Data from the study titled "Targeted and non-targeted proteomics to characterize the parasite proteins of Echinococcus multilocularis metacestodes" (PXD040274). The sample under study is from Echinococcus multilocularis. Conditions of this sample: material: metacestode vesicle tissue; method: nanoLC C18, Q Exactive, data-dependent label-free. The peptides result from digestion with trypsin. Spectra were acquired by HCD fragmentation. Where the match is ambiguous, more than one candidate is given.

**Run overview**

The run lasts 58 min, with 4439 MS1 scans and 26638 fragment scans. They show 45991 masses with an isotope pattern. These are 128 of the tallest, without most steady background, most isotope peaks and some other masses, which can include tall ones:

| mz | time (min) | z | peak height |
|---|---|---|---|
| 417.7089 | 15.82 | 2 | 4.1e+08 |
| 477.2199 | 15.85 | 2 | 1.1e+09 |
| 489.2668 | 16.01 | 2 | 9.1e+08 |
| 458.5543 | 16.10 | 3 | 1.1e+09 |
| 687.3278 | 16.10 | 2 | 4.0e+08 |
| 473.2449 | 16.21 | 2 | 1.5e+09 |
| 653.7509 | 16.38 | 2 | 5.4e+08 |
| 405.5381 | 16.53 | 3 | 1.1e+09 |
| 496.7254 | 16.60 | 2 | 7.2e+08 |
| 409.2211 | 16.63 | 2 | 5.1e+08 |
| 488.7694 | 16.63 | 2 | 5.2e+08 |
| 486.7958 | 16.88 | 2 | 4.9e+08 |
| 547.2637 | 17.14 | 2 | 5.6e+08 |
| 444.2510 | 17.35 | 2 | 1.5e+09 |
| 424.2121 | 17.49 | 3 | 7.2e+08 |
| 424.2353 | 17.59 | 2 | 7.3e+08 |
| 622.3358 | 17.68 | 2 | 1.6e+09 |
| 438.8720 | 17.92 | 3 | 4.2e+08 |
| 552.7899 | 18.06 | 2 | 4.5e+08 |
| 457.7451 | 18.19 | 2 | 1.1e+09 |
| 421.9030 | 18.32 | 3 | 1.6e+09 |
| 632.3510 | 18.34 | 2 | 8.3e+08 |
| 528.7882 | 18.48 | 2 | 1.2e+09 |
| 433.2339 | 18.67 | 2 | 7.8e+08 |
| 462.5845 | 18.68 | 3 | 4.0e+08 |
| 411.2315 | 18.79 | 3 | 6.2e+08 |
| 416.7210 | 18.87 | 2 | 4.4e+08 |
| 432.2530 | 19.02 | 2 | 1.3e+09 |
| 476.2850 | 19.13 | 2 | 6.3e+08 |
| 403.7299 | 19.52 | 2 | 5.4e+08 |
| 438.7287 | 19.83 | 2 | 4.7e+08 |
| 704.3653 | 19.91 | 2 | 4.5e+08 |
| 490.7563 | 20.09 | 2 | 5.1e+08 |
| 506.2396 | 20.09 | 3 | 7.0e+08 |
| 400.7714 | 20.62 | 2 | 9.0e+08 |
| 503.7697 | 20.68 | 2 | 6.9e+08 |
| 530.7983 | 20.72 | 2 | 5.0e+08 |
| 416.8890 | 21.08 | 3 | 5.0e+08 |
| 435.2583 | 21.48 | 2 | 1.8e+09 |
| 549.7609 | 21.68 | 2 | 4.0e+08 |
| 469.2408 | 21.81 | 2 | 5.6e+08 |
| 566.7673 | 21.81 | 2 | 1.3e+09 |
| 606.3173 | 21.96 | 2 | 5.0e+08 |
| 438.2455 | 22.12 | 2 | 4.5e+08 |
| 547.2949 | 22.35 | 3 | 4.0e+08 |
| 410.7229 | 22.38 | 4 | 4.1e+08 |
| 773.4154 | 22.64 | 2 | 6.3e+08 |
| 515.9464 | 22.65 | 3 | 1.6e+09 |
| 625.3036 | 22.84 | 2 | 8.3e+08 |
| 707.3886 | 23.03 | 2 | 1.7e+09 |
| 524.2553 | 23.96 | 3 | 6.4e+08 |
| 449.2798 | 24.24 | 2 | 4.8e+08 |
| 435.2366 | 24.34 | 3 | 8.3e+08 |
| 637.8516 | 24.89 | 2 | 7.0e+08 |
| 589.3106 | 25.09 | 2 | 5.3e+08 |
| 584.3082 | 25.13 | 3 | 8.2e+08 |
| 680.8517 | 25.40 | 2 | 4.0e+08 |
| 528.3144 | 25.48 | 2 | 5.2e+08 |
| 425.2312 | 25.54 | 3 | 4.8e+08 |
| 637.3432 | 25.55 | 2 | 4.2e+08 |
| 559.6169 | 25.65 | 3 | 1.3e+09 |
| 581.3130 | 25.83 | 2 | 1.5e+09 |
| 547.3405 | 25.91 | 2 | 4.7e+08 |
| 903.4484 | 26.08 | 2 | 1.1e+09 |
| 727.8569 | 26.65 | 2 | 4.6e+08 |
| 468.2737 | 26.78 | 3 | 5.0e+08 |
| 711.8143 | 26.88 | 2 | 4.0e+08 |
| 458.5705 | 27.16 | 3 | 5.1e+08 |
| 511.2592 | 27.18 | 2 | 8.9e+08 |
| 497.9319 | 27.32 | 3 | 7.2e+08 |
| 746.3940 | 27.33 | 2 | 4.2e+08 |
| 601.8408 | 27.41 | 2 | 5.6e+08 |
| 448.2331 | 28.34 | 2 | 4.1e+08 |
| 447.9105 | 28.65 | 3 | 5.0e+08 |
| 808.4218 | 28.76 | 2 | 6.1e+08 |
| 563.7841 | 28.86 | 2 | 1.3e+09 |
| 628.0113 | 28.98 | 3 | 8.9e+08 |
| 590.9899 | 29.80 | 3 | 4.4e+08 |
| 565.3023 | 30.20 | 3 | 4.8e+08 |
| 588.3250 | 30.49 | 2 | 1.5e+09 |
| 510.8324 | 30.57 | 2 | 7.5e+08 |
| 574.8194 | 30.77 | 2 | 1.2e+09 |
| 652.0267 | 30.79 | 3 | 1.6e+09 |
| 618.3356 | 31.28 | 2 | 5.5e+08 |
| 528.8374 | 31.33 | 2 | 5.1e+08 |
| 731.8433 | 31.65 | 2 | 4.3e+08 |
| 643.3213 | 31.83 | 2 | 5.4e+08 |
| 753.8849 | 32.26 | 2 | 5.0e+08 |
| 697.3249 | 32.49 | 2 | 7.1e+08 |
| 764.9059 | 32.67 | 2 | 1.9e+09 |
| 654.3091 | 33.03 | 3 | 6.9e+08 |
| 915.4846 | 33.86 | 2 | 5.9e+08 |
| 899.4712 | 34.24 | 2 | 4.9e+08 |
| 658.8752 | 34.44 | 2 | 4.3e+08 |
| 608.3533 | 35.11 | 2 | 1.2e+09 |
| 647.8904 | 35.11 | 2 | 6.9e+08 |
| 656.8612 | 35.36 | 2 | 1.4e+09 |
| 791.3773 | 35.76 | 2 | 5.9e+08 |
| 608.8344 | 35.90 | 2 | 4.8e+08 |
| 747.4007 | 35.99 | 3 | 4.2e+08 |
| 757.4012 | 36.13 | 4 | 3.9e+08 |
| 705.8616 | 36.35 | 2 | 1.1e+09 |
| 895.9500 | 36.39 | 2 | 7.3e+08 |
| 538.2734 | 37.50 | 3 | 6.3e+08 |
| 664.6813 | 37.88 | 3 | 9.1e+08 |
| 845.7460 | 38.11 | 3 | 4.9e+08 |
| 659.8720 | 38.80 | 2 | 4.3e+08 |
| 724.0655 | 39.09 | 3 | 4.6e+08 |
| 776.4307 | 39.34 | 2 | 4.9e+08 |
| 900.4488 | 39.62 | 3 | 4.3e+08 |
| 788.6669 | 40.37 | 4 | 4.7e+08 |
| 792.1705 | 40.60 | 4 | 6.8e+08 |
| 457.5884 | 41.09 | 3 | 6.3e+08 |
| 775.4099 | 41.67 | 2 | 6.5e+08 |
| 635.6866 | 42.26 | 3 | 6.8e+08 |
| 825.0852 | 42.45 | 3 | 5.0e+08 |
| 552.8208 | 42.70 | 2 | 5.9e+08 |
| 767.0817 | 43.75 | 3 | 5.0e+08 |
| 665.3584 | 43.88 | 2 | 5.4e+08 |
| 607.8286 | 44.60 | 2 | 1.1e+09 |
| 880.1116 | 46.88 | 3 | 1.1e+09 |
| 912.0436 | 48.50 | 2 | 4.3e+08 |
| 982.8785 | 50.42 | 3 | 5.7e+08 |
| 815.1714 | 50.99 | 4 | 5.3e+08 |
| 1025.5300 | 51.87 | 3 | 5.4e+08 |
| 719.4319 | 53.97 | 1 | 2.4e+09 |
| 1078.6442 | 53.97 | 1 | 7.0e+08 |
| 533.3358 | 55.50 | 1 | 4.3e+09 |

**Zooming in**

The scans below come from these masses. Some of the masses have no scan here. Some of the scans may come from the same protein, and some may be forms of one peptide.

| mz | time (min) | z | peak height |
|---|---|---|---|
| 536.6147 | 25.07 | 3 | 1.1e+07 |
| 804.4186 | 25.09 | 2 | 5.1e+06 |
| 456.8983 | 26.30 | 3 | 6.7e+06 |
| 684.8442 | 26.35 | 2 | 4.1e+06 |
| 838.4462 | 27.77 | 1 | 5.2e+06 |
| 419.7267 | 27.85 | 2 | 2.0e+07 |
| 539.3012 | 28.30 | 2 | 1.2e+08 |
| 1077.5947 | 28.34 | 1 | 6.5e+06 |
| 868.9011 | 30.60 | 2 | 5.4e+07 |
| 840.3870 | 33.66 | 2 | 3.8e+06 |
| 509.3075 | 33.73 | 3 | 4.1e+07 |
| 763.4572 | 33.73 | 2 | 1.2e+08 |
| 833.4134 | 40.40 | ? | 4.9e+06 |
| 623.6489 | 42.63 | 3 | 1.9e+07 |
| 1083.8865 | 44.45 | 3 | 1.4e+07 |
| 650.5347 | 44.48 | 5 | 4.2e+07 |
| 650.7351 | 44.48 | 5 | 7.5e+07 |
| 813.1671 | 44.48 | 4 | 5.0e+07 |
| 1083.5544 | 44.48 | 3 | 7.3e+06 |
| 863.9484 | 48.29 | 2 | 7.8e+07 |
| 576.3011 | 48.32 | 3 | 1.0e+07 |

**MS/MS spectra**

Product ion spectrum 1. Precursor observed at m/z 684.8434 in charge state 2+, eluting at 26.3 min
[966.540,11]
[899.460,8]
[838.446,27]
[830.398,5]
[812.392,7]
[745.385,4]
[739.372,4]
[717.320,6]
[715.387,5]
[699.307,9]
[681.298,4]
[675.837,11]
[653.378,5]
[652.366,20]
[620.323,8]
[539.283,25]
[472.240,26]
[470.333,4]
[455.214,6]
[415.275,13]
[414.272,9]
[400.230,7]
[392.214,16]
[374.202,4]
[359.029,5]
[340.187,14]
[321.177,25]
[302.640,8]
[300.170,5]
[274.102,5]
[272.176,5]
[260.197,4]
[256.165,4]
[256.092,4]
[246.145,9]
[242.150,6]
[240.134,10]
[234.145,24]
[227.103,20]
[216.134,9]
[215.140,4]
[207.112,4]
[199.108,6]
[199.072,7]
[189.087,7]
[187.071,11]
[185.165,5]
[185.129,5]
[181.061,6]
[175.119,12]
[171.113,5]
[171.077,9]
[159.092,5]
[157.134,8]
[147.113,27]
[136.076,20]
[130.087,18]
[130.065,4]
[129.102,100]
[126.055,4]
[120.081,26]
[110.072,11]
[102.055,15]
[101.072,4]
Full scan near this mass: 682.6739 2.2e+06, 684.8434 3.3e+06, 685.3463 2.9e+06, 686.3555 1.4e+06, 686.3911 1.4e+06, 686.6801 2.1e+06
Assignment: ESGEKWIFASSK
Confidence: very high
Ion assignments:
102.055  a1
120.081  imm. F
129.102  y1-H2O
130.087  y1-NH3
147.113  y1
159.092  imm. W
187.071  internal GE
189.087  a2
199.072  b2-H2O
216.134  y2-H2O
234.145  y2
256.092  b3-H2O
272.176  internal WI-CO
274.102  b3
300.170  internal WI
321.177  y3
374.202  y4-H2O
392.214  y4
539.283  y5
620.323  y11²⁺
652.366  y6
675.837  p-H2O²⁺
699.307  b6-H2O
717.320  b6
812.392  b7-H2O
830.398  b7
838.446  y7
966.540  y8

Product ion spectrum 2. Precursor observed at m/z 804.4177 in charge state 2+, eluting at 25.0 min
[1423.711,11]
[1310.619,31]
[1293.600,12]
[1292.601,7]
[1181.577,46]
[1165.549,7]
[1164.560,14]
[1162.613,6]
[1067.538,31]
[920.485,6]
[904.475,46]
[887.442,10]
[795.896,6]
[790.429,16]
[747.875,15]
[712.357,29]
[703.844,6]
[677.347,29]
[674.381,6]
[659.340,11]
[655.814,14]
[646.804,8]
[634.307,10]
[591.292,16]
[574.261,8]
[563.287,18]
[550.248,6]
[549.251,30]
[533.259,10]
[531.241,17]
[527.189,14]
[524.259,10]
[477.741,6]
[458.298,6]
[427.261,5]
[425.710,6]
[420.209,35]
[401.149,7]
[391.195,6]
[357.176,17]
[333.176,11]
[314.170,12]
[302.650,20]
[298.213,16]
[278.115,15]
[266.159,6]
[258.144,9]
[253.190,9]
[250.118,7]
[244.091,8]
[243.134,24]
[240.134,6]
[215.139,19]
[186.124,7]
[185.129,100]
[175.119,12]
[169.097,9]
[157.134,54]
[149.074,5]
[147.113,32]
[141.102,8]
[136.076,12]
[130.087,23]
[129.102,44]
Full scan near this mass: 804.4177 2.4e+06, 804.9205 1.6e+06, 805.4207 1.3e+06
Assignment: LALENYNLKESGEK
Confidence: very high
Ion assignments:
129.102  y1-H2O
130.087  y1-NH3
136.076  imm. Y
147.113  y1
157.134  a2
185.129  b2
215.139  internal LE-CO
243.134  internal LE
244.091  internal EN
250.118  internal NY-CO
258.144  y2-H2O
278.115  internal NY
298.213  b3
314.170  internal ALE
333.176  y3
357.176  internal LEN
391.195  internal YNL
420.209  y4
531.241  y5-H2O
549.251  y5
591.292  y10²⁺
646.804  y11-H2O²⁺
655.814  y11²⁺
659.340  y6-H2O
677.347  y6
703.844  y12-NH3²⁺
712.357  y12²⁺
747.875  y13²⁺
790.429  y7
887.442  y8-NH3
904.475  y8
1067.538  y9
1164.560  y10-NH3
1181.577  y10
1292.601  y11-H2O
1293.600  y11-NH3
1310.619  y11
1423.711  y12

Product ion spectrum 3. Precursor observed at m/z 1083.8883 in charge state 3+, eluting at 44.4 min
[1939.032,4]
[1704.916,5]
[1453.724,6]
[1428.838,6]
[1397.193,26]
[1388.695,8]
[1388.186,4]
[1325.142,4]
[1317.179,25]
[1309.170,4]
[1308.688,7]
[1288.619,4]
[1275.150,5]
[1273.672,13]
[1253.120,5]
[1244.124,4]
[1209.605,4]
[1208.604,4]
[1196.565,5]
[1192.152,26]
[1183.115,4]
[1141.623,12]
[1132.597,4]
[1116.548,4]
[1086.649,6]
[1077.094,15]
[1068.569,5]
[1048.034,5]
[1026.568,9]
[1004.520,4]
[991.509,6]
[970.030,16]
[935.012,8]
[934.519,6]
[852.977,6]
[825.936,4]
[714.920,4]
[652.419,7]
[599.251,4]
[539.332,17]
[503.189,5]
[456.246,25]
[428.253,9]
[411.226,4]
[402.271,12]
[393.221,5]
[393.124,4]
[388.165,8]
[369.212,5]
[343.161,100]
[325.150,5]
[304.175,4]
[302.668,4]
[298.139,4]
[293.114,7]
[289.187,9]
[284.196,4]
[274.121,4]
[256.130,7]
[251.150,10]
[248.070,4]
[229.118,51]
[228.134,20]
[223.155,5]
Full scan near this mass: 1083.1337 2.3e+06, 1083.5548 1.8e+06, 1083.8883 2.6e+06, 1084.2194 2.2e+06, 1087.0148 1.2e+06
Assignment: DINLC[+57.0215]SYTETLAYFESVRPTHVIHLAAK with an M+1 precursor
Confidence: very high
Ion assignments:
223.155  internal IH-CO
228.134  internal IN
229.118  b2
248.070  internal C[+57.0215]S
251.150  internal IH
274.121  internal LC[+57.0215]
289.187  y3
325.150  b3-H2O
343.161  b3
388.165  internal NLC[+57.0215]
393.221  internal HLAA
402.271  y4
428.253  a4
456.246  b4
539.332  y5
599.251  b5-NH3
652.419  y6
714.920  y13²⁺
852.977  y15²⁺
934.519  y16²⁺
935.012  y16²⁺ 13C
970.030  y17²⁺
1026.568  y18²⁺
1068.569  y19-NH3²⁺
1077.094  y19²⁺
1086.649  y10
1132.597  y20-H2O²⁺
1141.623  y20²⁺
1183.115  y21-H2O²⁺
1192.152  y21²⁺
1273.672  y22²⁺
1308.688  y23-NH3²⁺
1317.179  y23²⁺
1388.186  y24-H2O²⁺
1388.695  y24-NH3²⁺
1397.193  y24²⁺
1428.838  y13
1453.724  y25²⁺
1939.032  y17

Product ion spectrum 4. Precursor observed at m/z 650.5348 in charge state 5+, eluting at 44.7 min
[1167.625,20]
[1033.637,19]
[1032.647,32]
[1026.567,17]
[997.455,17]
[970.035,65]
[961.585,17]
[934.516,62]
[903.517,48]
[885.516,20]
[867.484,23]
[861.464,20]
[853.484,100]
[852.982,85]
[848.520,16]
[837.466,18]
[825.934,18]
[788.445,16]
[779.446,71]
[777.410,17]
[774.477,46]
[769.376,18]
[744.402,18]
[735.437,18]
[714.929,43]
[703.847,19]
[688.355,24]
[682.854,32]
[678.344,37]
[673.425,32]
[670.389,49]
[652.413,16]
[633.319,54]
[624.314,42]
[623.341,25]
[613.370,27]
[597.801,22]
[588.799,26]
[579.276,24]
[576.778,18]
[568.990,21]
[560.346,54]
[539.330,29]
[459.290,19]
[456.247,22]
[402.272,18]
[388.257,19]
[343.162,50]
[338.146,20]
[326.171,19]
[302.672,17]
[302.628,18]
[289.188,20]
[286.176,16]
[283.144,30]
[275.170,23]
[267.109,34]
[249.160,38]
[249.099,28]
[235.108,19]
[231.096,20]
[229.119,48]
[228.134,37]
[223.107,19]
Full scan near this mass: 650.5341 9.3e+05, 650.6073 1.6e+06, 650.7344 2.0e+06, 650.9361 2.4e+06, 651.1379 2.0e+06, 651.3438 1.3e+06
Assignment: DINLC[+57.0215]SYTETLAYFESVRPTHVIHLAAK
Confidence: high
Ion assignments:
229.119  b2
286.176  internal TLA
289.188  y3
343.162  b3
402.272  y4
456.247  b4
539.330  y5
568.990  y15³⁺
613.370  y11-NH3²⁺
623.341  y16³⁺
652.413  y6
714.929  y13²⁺
779.446  y14²⁺
852.982  y15²⁺
853.484  y15²⁺ 13C
934.516  y16²⁺
970.035  y17²⁺
1026.567  y18²⁺

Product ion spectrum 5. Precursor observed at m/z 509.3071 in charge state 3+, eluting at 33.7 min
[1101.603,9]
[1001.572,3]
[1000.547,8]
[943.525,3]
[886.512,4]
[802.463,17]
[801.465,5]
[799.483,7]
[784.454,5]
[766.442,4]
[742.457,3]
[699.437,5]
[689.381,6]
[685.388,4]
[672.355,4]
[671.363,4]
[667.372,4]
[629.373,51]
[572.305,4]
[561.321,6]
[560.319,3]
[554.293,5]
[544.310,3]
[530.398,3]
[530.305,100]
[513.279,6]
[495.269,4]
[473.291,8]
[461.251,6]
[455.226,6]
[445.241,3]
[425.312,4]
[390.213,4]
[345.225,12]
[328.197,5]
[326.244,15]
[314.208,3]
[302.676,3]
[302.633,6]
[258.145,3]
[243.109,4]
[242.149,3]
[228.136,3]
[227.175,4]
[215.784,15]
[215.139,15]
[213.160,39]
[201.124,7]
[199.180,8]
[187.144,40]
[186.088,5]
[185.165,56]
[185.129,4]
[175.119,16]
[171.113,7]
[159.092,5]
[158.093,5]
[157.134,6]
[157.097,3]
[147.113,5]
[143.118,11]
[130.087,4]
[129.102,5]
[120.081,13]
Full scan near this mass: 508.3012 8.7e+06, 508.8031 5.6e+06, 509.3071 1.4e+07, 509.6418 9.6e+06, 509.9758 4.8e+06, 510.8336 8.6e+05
Assignment: VILVTGGSGLVGQGIR
Confidence: very high
Ion assignments:
129.102  internal VG-CO
143.118  internal GL-CO
157.097  internal VG
158.093  y1-NH3
171.113  internal GL
175.119  y1
185.165  a2
186.088  internal GQ
199.180  internal IL-CO
201.124  internal VT
213.160  b2
227.175  internal IL
243.109  internal GQG
258.145  internal VTG
314.208  internal LVT
326.244  b3
328.197  y3-NH3
345.225  y3
425.312  b4
513.279  y5-NH3
530.305  y5
629.373  y6
742.457  y7
766.442  b9-H2O
784.454  b9
799.483  y8
886.512  y9
943.525  y10
1000.547  y11
1101.603  y12

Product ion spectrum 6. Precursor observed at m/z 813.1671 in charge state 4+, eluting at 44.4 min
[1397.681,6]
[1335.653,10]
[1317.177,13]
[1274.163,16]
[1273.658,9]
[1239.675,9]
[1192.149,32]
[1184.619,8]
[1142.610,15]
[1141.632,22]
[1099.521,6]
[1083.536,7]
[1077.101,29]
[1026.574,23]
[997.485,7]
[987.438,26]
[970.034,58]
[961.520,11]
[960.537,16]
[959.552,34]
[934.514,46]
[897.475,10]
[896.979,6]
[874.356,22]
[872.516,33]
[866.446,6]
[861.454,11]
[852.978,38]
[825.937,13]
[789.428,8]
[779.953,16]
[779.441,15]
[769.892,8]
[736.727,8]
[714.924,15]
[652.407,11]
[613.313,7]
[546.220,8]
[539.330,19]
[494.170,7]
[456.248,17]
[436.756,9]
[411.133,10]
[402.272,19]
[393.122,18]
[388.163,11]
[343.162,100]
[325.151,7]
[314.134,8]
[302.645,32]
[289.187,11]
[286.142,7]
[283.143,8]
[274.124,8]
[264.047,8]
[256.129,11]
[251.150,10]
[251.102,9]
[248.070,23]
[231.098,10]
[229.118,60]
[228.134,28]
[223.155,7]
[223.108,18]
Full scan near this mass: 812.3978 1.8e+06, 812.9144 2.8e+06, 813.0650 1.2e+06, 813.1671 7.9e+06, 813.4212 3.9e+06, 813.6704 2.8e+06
Assignment: DINLC[+57.0215]SYTETLAYFESVRPTHVIHLAAK with an M+1 precursor
Confidence: very high
Ion assignments:
223.108  internal SY-CO
223.155  internal IH-CO
228.134  internal IN
229.118  b2
231.098  internal TE
248.070  internal C[+57.0215]S
251.102  internal SY
251.150  internal IH
274.124  internal LC[+57.0215]
289.187  y3
325.151  b3-H2O
343.162  b3
388.163  internal NLC[+57.0215]
393.122  internal C[+57.0215]SY-H2O
402.272  y4
411.133  internal C[+57.0215]SY
456.248  b4
539.330  y5
652.407  y6
714.924  y13²⁺
779.441  y14²⁺
852.978  y15²⁺
934.514  y16²⁺
961.520  y17-NH3²⁺
970.034  y17²⁺
1026.574  y18²⁺
1077.101  y19²⁺
1141.632  y20²⁺
1192.149  y21²⁺
1273.658  y22²⁺
1274.163  y22²⁺ 13C
1317.177  y23²⁺

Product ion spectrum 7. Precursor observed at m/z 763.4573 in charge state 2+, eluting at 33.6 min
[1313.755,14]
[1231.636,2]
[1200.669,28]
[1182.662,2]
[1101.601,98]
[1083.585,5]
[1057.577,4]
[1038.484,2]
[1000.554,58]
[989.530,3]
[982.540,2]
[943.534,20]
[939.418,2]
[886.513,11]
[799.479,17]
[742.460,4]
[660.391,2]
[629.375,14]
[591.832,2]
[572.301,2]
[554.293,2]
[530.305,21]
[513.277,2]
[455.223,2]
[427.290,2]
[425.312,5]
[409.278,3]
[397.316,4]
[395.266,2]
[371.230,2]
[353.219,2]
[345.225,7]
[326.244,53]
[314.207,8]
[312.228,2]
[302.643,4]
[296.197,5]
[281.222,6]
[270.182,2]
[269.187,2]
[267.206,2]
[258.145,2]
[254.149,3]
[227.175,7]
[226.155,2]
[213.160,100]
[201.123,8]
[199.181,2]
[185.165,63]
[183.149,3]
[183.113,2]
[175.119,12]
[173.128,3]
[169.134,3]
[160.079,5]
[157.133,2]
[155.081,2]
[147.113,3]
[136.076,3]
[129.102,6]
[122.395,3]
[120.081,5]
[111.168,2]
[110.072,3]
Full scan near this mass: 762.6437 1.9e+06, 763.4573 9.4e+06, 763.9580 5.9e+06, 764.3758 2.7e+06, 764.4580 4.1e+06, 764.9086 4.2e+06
The same neutral mass as scan 5, in a different charge state and at about the same time. Recurring here: that scan's y5, y6, y7, y8, y9, y10, y11 and y12.
Assignment: VILVTGGSGLVGQGIR
Confidence: very high
Ion assignments:
173.128  internal VT-CO
175.119  y1
183.113  internal VT-H2O
185.165  a2
199.181  internal IL-CO
201.123  internal VT
213.160  b2
227.175  internal IL
258.145  internal VTG
270.182  internal GLV
296.197  internal LVT-H2O
314.207  internal LVT
326.244  b3
345.225  y3
371.230  internal LVTG
397.316  a4
425.312  b4
427.290  internal ILVT
513.277  y5-NH3
530.305  y5
591.832  y13-H2O²⁺
629.375  y6
742.460  y7
799.479  y8
886.513  y9
943.534  y10
982.540  y11-H2O
1000.554  y11
1083.585  y12-H2O
1101.601  y12
1182.662  y13-H2O
1200.669  y13
1313.755  y14

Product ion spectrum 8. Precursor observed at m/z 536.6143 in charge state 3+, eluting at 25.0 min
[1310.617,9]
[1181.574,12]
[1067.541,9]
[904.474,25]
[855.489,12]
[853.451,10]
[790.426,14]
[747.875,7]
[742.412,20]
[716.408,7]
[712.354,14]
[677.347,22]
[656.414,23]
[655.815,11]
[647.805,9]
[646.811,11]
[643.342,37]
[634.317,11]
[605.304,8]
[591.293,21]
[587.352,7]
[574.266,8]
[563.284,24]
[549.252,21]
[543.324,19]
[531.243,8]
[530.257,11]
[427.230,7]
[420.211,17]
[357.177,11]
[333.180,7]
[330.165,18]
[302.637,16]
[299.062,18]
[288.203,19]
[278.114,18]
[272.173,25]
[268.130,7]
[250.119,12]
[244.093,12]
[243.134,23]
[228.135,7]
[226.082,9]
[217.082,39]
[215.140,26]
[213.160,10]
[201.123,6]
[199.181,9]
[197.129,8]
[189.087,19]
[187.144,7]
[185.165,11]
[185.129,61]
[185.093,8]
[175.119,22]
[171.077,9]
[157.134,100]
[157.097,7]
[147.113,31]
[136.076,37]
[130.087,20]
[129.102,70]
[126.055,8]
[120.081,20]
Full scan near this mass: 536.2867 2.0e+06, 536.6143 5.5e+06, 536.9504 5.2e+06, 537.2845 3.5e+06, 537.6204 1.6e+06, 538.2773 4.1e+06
The same neutral mass as scan 2, in a different charge state and at about the same time. Shared peaks include that scan's y8, y9, y10, y10²⁺, y11, y11²⁺, y12²⁺ and y13²⁺.
Assignment: LALENYNLKESGEK
Confidence: very high
Ion assignments:
129.102  y1-H2O
130.087  y1-NH3
136.076  imm. Y
147.113  y1
157.134  a2
185.129  b2
189.087  internal ES-CO
215.140  internal LE-CO
217.082  internal ES
226.082  internal EN-H2O
228.135  internal NL
243.134  internal LE
244.093  internal EN
250.119  internal NY-CO
278.114  internal NY
333.180  y3
357.177  internal LEN
420.211  y4
531.243  y5-H2O
549.252  y5
591.293  y10²⁺
646.811  y11-H2O²⁺
655.815  y11²⁺
677.347  y6
712.354  y12²⁺
747.875  y13²⁺
790.426  y7
904.474  y8
1067.541  y9
1181.574  y10
1310.617  y11

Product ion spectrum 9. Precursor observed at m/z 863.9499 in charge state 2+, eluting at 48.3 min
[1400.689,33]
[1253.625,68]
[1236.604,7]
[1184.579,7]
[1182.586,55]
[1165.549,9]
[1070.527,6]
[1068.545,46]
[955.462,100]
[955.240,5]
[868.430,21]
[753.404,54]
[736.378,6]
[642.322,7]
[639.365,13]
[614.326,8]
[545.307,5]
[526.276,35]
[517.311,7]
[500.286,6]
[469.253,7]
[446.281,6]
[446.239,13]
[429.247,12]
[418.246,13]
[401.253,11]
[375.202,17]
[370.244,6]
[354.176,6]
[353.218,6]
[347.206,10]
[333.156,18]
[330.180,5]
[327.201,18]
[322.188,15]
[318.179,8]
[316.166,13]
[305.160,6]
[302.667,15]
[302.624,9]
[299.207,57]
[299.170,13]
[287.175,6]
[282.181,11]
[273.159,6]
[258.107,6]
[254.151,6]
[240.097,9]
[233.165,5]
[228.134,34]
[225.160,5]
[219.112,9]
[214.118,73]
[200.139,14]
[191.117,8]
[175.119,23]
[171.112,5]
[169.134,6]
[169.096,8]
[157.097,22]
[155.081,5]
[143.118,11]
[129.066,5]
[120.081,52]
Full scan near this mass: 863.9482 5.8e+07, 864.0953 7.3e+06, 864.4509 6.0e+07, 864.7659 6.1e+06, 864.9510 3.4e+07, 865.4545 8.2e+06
Assignment: VGGLFANLSDNLGFFR
Confidence: very high
Ion assignments:
120.081  imm. F
143.118  internal GL-CO
157.097  b2
171.112  internal GL
175.119  y1
191.117  internal FA-CO
200.139  internal NL-CO
214.118  b3
219.112  internal FA
228.134  internal NL
299.170  internal ANL
299.207  a4
305.160  y2-NH3
318.179  internal GLF
322.188  y2
327.201  b4
333.156  internal FAN
375.202  internal GGLF
446.239  internal LFAN
469.253  y3
517.311  a6
526.276  y4
545.307  b6
639.365  y5
642.322  b7-NH3
736.378  y6-NH3
753.404  y6
868.430  y7
955.462  y8
1068.545  y9
1070.527  b11-H2O
1182.586  y10
1236.604  y11-NH3
1253.625  y11
1400.689  y12

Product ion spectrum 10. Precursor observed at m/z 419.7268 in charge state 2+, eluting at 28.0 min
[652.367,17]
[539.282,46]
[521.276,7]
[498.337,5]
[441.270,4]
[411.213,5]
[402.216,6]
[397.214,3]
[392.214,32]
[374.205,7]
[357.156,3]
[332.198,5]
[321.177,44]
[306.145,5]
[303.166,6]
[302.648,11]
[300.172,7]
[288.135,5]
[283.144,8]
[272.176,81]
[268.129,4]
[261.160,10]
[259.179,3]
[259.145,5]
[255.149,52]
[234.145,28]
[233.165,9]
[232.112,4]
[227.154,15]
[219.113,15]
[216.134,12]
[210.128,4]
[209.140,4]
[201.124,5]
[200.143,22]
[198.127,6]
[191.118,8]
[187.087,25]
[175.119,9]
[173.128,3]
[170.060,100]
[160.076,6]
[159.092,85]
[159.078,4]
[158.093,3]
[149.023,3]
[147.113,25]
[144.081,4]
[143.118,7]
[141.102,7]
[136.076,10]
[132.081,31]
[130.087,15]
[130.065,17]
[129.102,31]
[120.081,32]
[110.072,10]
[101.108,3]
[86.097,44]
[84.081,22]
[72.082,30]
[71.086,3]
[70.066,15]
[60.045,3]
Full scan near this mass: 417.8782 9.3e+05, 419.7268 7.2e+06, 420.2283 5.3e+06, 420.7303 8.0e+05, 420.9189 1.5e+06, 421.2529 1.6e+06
Compared with scan 1, the neutral mass is about 530.23 Da lighter. Shared peaks include scan 1's y1, y2, y3, y4, y5 and y6. Shifted by that mass: that scan's b7 to 300.172 (b2 here).
Assignment: WIFASSK
Confidence: very high
Ion assignments:
60.045  imm. S
84.081  imm. K-NH3
86.097  imm. L/I
101.108  imm. K
120.081  imm. F
129.102  y1-H2O
130.087  y1-NH3
147.113  y1
159.078  internal AS
159.092  imm. W
191.118  internal FA-CO
216.134  y2-H2O
219.113  internal FA
233.165  internal IF-CO
234.145  y2
261.160  internal IF
272.176  a2
288.135  internal FAS-H2O
300.172  b2
303.166  y3-H2O
306.145  internal FAS
321.177  y3
332.198  internal IFA
374.205  y4-H2O
392.214  y4
411.213  p-NH3²⁺
521.276  y5-H2O
539.282  y5
652.367  y6

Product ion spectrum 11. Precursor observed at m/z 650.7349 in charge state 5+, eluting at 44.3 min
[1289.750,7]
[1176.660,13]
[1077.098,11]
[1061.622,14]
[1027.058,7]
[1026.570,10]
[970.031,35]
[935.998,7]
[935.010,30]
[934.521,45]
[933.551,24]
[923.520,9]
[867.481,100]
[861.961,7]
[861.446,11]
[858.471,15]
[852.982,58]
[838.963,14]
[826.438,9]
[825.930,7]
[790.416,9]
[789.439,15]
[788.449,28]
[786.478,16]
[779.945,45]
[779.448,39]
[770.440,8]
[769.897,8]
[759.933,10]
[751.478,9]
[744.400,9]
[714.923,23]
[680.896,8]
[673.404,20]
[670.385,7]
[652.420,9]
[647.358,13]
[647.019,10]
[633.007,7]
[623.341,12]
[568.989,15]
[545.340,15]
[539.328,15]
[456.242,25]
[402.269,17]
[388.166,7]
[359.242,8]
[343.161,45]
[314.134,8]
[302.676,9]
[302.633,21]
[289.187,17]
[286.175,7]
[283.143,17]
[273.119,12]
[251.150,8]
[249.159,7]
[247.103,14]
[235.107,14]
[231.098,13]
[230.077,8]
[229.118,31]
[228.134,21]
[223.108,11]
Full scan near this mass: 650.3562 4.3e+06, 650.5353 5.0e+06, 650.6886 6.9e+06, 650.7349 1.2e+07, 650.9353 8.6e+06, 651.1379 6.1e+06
Assignment: DINLC[+57.0215]SYTETLAYFESVRPTHVIHLAAK with an M+1 precursor
Confidence: very high
Ion assignments:
229.118  b2
286.175  internal TLA
289.187  y3
343.161  b3
388.166  internal NLC[+57.0215]
402.269  y4
456.242  b4
539.328  y5
568.989  y15³⁺
623.341  y16³⁺
647.019  y17³⁺
647.358  y17³⁺ 13C
652.420  y6
714.923  y13²⁺
751.478  y7
770.440  y14-H2O²⁺
779.448  y14²⁺
779.945  y14²⁺ 13C
852.982  y15²⁺
934.521  y16²⁺
970.031  y17²⁺
1026.570  y18²⁺
1077.098  y19²⁺

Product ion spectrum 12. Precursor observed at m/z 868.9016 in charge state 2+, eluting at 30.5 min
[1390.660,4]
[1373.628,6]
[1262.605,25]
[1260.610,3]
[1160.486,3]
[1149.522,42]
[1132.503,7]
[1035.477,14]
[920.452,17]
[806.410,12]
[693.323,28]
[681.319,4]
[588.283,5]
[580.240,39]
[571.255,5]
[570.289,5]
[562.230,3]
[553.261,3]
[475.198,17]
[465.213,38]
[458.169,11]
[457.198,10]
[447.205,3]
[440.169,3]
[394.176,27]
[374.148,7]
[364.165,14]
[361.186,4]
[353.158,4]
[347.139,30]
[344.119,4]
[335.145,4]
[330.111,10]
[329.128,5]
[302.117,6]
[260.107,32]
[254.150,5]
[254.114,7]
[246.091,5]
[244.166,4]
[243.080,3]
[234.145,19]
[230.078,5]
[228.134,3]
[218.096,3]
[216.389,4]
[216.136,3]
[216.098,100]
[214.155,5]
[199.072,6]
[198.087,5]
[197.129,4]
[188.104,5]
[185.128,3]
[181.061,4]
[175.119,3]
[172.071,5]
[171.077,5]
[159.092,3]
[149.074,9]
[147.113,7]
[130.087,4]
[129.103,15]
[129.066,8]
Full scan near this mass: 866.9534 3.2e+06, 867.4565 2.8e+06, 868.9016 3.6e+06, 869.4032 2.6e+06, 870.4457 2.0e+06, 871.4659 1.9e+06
Assignment: TNMQINDNLLDAC[+57.0215]SK
Confidence: very high
Ion assignments:
129.103  y1-H2O
130.087  y1-NH3
147.113  y1
188.104  a2
198.087  b2-H2O
199.072  b2-NH3
216.098  b2
216.136  y2-H2O
218.096  internal NM-CO
228.134  internal IN
230.078  internal ND
234.145  y2
246.091  internal NM
260.107  internal MQ
329.128  b3-H2O
330.111  b3-NH3
344.119  internal NDN
347.139  b3
374.148  internal NMQ
394.176  y3
447.205  y4-H2O
458.169  b4-NH3
465.213  y4
475.198  b4
562.230  y5-H2O
571.255  b5-NH3
580.240  y5
588.283  b5
693.323  y6
806.410  y7
920.452  y8
1035.477  y9
1132.503  y10-NH3
1149.522  y10
1262.605  y11
1373.628  y12-NH3
1390.660  y12

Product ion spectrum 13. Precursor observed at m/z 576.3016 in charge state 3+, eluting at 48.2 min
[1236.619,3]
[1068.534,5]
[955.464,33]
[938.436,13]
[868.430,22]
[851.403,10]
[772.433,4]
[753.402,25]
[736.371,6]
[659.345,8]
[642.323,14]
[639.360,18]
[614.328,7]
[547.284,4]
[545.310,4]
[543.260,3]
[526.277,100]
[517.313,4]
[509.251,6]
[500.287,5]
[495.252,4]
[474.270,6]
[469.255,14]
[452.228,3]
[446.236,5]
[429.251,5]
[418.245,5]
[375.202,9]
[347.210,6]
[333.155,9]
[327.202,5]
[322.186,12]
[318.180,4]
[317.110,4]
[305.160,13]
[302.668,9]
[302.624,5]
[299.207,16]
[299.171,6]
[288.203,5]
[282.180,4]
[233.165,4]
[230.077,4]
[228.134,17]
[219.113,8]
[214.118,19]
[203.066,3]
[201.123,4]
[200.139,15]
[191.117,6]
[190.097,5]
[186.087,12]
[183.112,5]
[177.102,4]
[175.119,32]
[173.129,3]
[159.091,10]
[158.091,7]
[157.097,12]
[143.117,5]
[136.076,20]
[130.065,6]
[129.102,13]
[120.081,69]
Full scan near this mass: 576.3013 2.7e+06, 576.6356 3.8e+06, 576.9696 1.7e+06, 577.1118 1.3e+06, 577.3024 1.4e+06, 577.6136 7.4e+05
Same neutral mass as scan 9, in a different charge state and at about the same time. Shared peaks include that scan's y1, y2, y3, y4, y5, y6, y7 and y8.
Assignment: VGGLFANLSDNLGFFR
Confidence: very high
Ion assignments:
120.081  imm. F
129.102  a2
157.097  b2
158.091  y1-NH3
173.129  internal LS-CO
175.119  y1
183.112  internal LS-H2O
186.087  internal AN
191.117  internal FA-CO
200.139  internal NL-CO
201.123  internal LS
203.066  internal SD
214.118  b3
219.113  internal FA
228.134  internal NL
230.077  internal DN
299.171  internal ANL
299.207  a4
305.160  y2-NH3
317.110  internal SDN
318.180  internal GLF
322.186  y2
327.202  b4
333.155  internal FAN
375.202  internal GGLF
446.236  internal LFAN
452.228  y3-NH3
469.255  y3
474.270  b5
509.251  y4-NH3
517.313  a6
526.277  y4
545.310  b6
639.360  y5
642.323  b7-NH3
659.345  b7
736.371  y6-NH3
753.402  y6
772.433  b8
851.403  y7-NH3
868.430  y7
938.436  y8-NH3
955.464  y8

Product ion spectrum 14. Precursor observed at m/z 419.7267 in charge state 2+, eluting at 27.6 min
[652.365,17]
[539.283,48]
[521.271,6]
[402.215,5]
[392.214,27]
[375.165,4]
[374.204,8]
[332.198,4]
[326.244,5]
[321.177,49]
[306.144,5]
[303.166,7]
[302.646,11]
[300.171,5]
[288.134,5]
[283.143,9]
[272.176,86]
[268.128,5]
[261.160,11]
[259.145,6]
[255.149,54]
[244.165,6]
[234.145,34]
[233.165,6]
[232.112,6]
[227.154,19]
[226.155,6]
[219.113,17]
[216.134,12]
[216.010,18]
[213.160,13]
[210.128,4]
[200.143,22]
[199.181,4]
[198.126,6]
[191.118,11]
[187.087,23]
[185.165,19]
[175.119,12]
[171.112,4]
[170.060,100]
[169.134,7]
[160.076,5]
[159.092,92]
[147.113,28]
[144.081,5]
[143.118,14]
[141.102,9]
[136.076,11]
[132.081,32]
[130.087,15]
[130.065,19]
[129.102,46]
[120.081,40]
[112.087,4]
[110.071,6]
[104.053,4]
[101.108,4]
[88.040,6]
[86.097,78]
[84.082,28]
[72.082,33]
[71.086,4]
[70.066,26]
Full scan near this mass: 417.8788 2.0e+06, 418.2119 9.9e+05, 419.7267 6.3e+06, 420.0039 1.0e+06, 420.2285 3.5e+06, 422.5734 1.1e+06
Same precursor as scan 10 and at about the same time. Shared peaks include scan 10's b2, y1, y2, y3, y4, y5 and y6.
Assignment: WIFASSK
Confidence: very high
Ion assignments:
84.082  imm. K-NH3
86.097  imm. L/I
101.108  imm. K
120.081  imm. F
129.102  y1-H2O
130.087  y1-NH3
147.113  y1
159.092  imm. W
191.118  internal FA-CO
216.134  y2-H2O
219.113  internal FA
233.165  internal IF-CO
234.145  y2
261.160  internal IF
272.176  a2
288.134  internal FAS-H2O
300.171  b2
303.166  y3-H2O
306.144  internal FAS
321.177  y3
332.198  internal IFA
374.204  y4-H2O
392.214  y4
521.271  y5-H2O
539.283  y5
652.365  y6

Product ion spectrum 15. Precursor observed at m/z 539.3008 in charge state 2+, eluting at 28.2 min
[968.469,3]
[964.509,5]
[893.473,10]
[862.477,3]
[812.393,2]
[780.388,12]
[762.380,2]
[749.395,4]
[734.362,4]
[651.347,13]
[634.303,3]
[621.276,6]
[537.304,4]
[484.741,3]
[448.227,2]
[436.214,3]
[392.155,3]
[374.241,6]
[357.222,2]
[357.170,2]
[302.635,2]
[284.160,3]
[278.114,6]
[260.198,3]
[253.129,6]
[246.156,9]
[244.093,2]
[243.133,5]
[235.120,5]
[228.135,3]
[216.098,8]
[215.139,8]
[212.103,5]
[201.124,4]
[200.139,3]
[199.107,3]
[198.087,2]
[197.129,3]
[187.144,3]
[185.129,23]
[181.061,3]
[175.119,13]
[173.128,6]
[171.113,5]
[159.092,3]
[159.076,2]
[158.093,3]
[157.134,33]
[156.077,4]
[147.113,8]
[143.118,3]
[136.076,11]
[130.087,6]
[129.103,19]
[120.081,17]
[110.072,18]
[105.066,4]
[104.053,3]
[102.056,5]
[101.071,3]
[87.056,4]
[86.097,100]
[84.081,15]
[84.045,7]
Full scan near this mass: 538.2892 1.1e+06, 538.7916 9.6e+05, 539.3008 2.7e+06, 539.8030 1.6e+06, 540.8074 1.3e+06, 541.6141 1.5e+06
Against scan 2, the neutral mass is about 530.23 Da lighter. The peaks in common include that scan's b2 and y1. Shifted by that mass: scan 2's y7 to 260.198 (y2 here), y8 to 374.241 (y3 here), y9 to 537.304 (y4 here), y10 to 651.347 (y5 here), y11 to 780.388 (y6 here).
Assignment: LALENYNLK
Confidence: very high
Ion assignments:
84.045  imm. E-H2O
84.081  imm. K-NH3
86.097  imm. L/I
87.056  imm. N
102.056  imm. E
129.103  y1-H2O
130.087  y1-NH3
136.076  imm. Y
147.113  y1
157.134  a2
185.129  b2
200.139  internal NL-CO
215.139  internal LE-CO
216.098  internal EN-CO
228.135  internal NL
243.133  internal LE
244.093  internal EN
260.198  y2
278.114  internal NY
374.241  y3
392.155  internal NYN
537.304  y4
651.347  y5
762.380  y6-H2O
780.388  y6
893.473  y7
964.509  y8

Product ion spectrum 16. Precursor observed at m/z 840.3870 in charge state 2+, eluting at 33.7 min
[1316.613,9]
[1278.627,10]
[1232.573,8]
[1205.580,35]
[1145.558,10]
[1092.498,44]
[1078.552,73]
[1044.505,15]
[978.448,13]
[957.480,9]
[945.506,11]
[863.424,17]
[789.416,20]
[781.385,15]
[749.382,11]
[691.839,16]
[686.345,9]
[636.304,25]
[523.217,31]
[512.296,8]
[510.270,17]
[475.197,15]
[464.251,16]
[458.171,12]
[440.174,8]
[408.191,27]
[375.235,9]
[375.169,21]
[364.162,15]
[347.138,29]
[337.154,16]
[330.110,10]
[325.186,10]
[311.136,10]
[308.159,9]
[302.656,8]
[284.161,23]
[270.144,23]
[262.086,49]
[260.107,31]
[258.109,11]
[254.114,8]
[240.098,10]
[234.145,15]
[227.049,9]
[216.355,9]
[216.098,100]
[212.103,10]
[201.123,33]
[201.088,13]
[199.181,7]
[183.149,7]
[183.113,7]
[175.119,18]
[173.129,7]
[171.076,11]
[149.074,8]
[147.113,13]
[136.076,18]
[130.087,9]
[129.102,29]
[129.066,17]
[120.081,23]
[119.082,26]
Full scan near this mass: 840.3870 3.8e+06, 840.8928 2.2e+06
Against scan 12, this peptide measures about 57.03 Da lighter. Shared peaks include scan 12's b2, b3, b4, y1 and y2. Shifted by that mass: scan 12's y3 to 337.154, y4 to 408.191, y5 to 523.217, y6 to 636.304, y7 to 749.382.
Assignment: TNMQINDNLLDACSK
Confidence: very high
Ion assignments:
129.102  y1-H2O
130.087  y1-NH3
147.113  y1
216.098  b2
234.145  y2
262.086  internal ACS
330.110  b3-NH3
337.154  y3
347.138  b3
408.191  y4
458.171  b4-NH3
475.197  b4
523.217  y5
636.304  y6
749.382  y7
863.424  y8
978.448  y9
1092.498  y10
1205.580  y11
1316.613  y12-NH3

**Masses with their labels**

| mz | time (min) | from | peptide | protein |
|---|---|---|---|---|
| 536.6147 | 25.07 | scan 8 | LALENYNLKESGEK | GDP-L-fucose synthase (A0A068Y5G1) |
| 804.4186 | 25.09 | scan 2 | LALENYNLKESGEK | GDP-L-fucose synthase (A0A068Y5G1) |
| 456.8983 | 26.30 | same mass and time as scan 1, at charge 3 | ESGEKWIFASSK | GDP-L-fucose synthase (A0A068Y5G1) |
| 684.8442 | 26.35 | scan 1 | ESGEKWIFASSK | GDP-L-fucose synthase (A0A068Y5G1) |
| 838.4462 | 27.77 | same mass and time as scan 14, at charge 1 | WIFASSK | GDP-L-fucose synthase (A0A068Y5G1) |
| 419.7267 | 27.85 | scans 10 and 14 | WIFASSK | GDP-L-fucose synthase (A0A068Y5G1) |
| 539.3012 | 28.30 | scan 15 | LALENYNLK | GDP-L-fucose synthase (A0A068Y5G1) |
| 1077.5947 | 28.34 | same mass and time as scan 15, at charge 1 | LALENYNLK | GDP-L-fucose synthase (A0A068Y5G1) |
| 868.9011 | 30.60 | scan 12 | TNMQINDNLLDAC[+57.0215]SK | GDP-L-fucose synthase (A0A068Y5G1) |
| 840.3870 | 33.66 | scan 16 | TNMQINDNLLDACSK | GDP-L-fucose synthase (A0A068Y5G1) |
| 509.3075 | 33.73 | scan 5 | VILVTGGSGLVGQGIR | GDP-L-fucose synthase (A0A068Y5G1) |
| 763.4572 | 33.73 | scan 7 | VILVTGGSGLVGQGIR | GDP-L-fucose synthase (A0A068Y5G1) |
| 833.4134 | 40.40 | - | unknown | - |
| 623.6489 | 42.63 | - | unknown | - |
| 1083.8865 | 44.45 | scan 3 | DINLC[+57.0215]SYTETLAYFESVRPTHVIHLAAK with an M+1 precursor | GDP-L-fucose synthase (A0A068Y5G1) |
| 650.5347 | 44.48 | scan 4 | DINLC[+57.0215]SYTETLAYFESVRPTHVIHLAAK | GDP-L-fucose synthase (A0A068Y5G1) |
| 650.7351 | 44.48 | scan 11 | DINLC[+57.0215]SYTETLAYFESVRPTHVIHLAAK with an M+1 precursor | GDP-L-fucose synthase (A0A068Y5G1) |
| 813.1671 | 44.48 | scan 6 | DINLC[+57.0215]SYTETLAYFESVRPTHVIHLAAK with an M+1 precursor | GDP-L-fucose synthase (A0A068Y5G1) |
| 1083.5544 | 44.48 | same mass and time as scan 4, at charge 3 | DINLC[+57.0215]SYTETLAYFESVRPTHVIHLAAK | GDP-L-fucose synthase (A0A068Y5G1) |
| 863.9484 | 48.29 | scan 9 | VGGLFANLSDNLGFFR | GDP-L-fucose synthase (A0A068Y5G1) |
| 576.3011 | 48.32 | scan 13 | VGGLFANLSDNLGFFR | GDP-L-fucose synthase (A0A068Y5G1) |

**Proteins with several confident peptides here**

- Scans 1, 2, 3, 4, 5, 6, 7, 8, 9, 10, 11, 12, 13, 14, 15 and 16: 8 peptides of GDP-L-fucose synthase (EmuJ_000476900, A0A068Y5G1). These scans cover residues 23-118 of its 397 residues.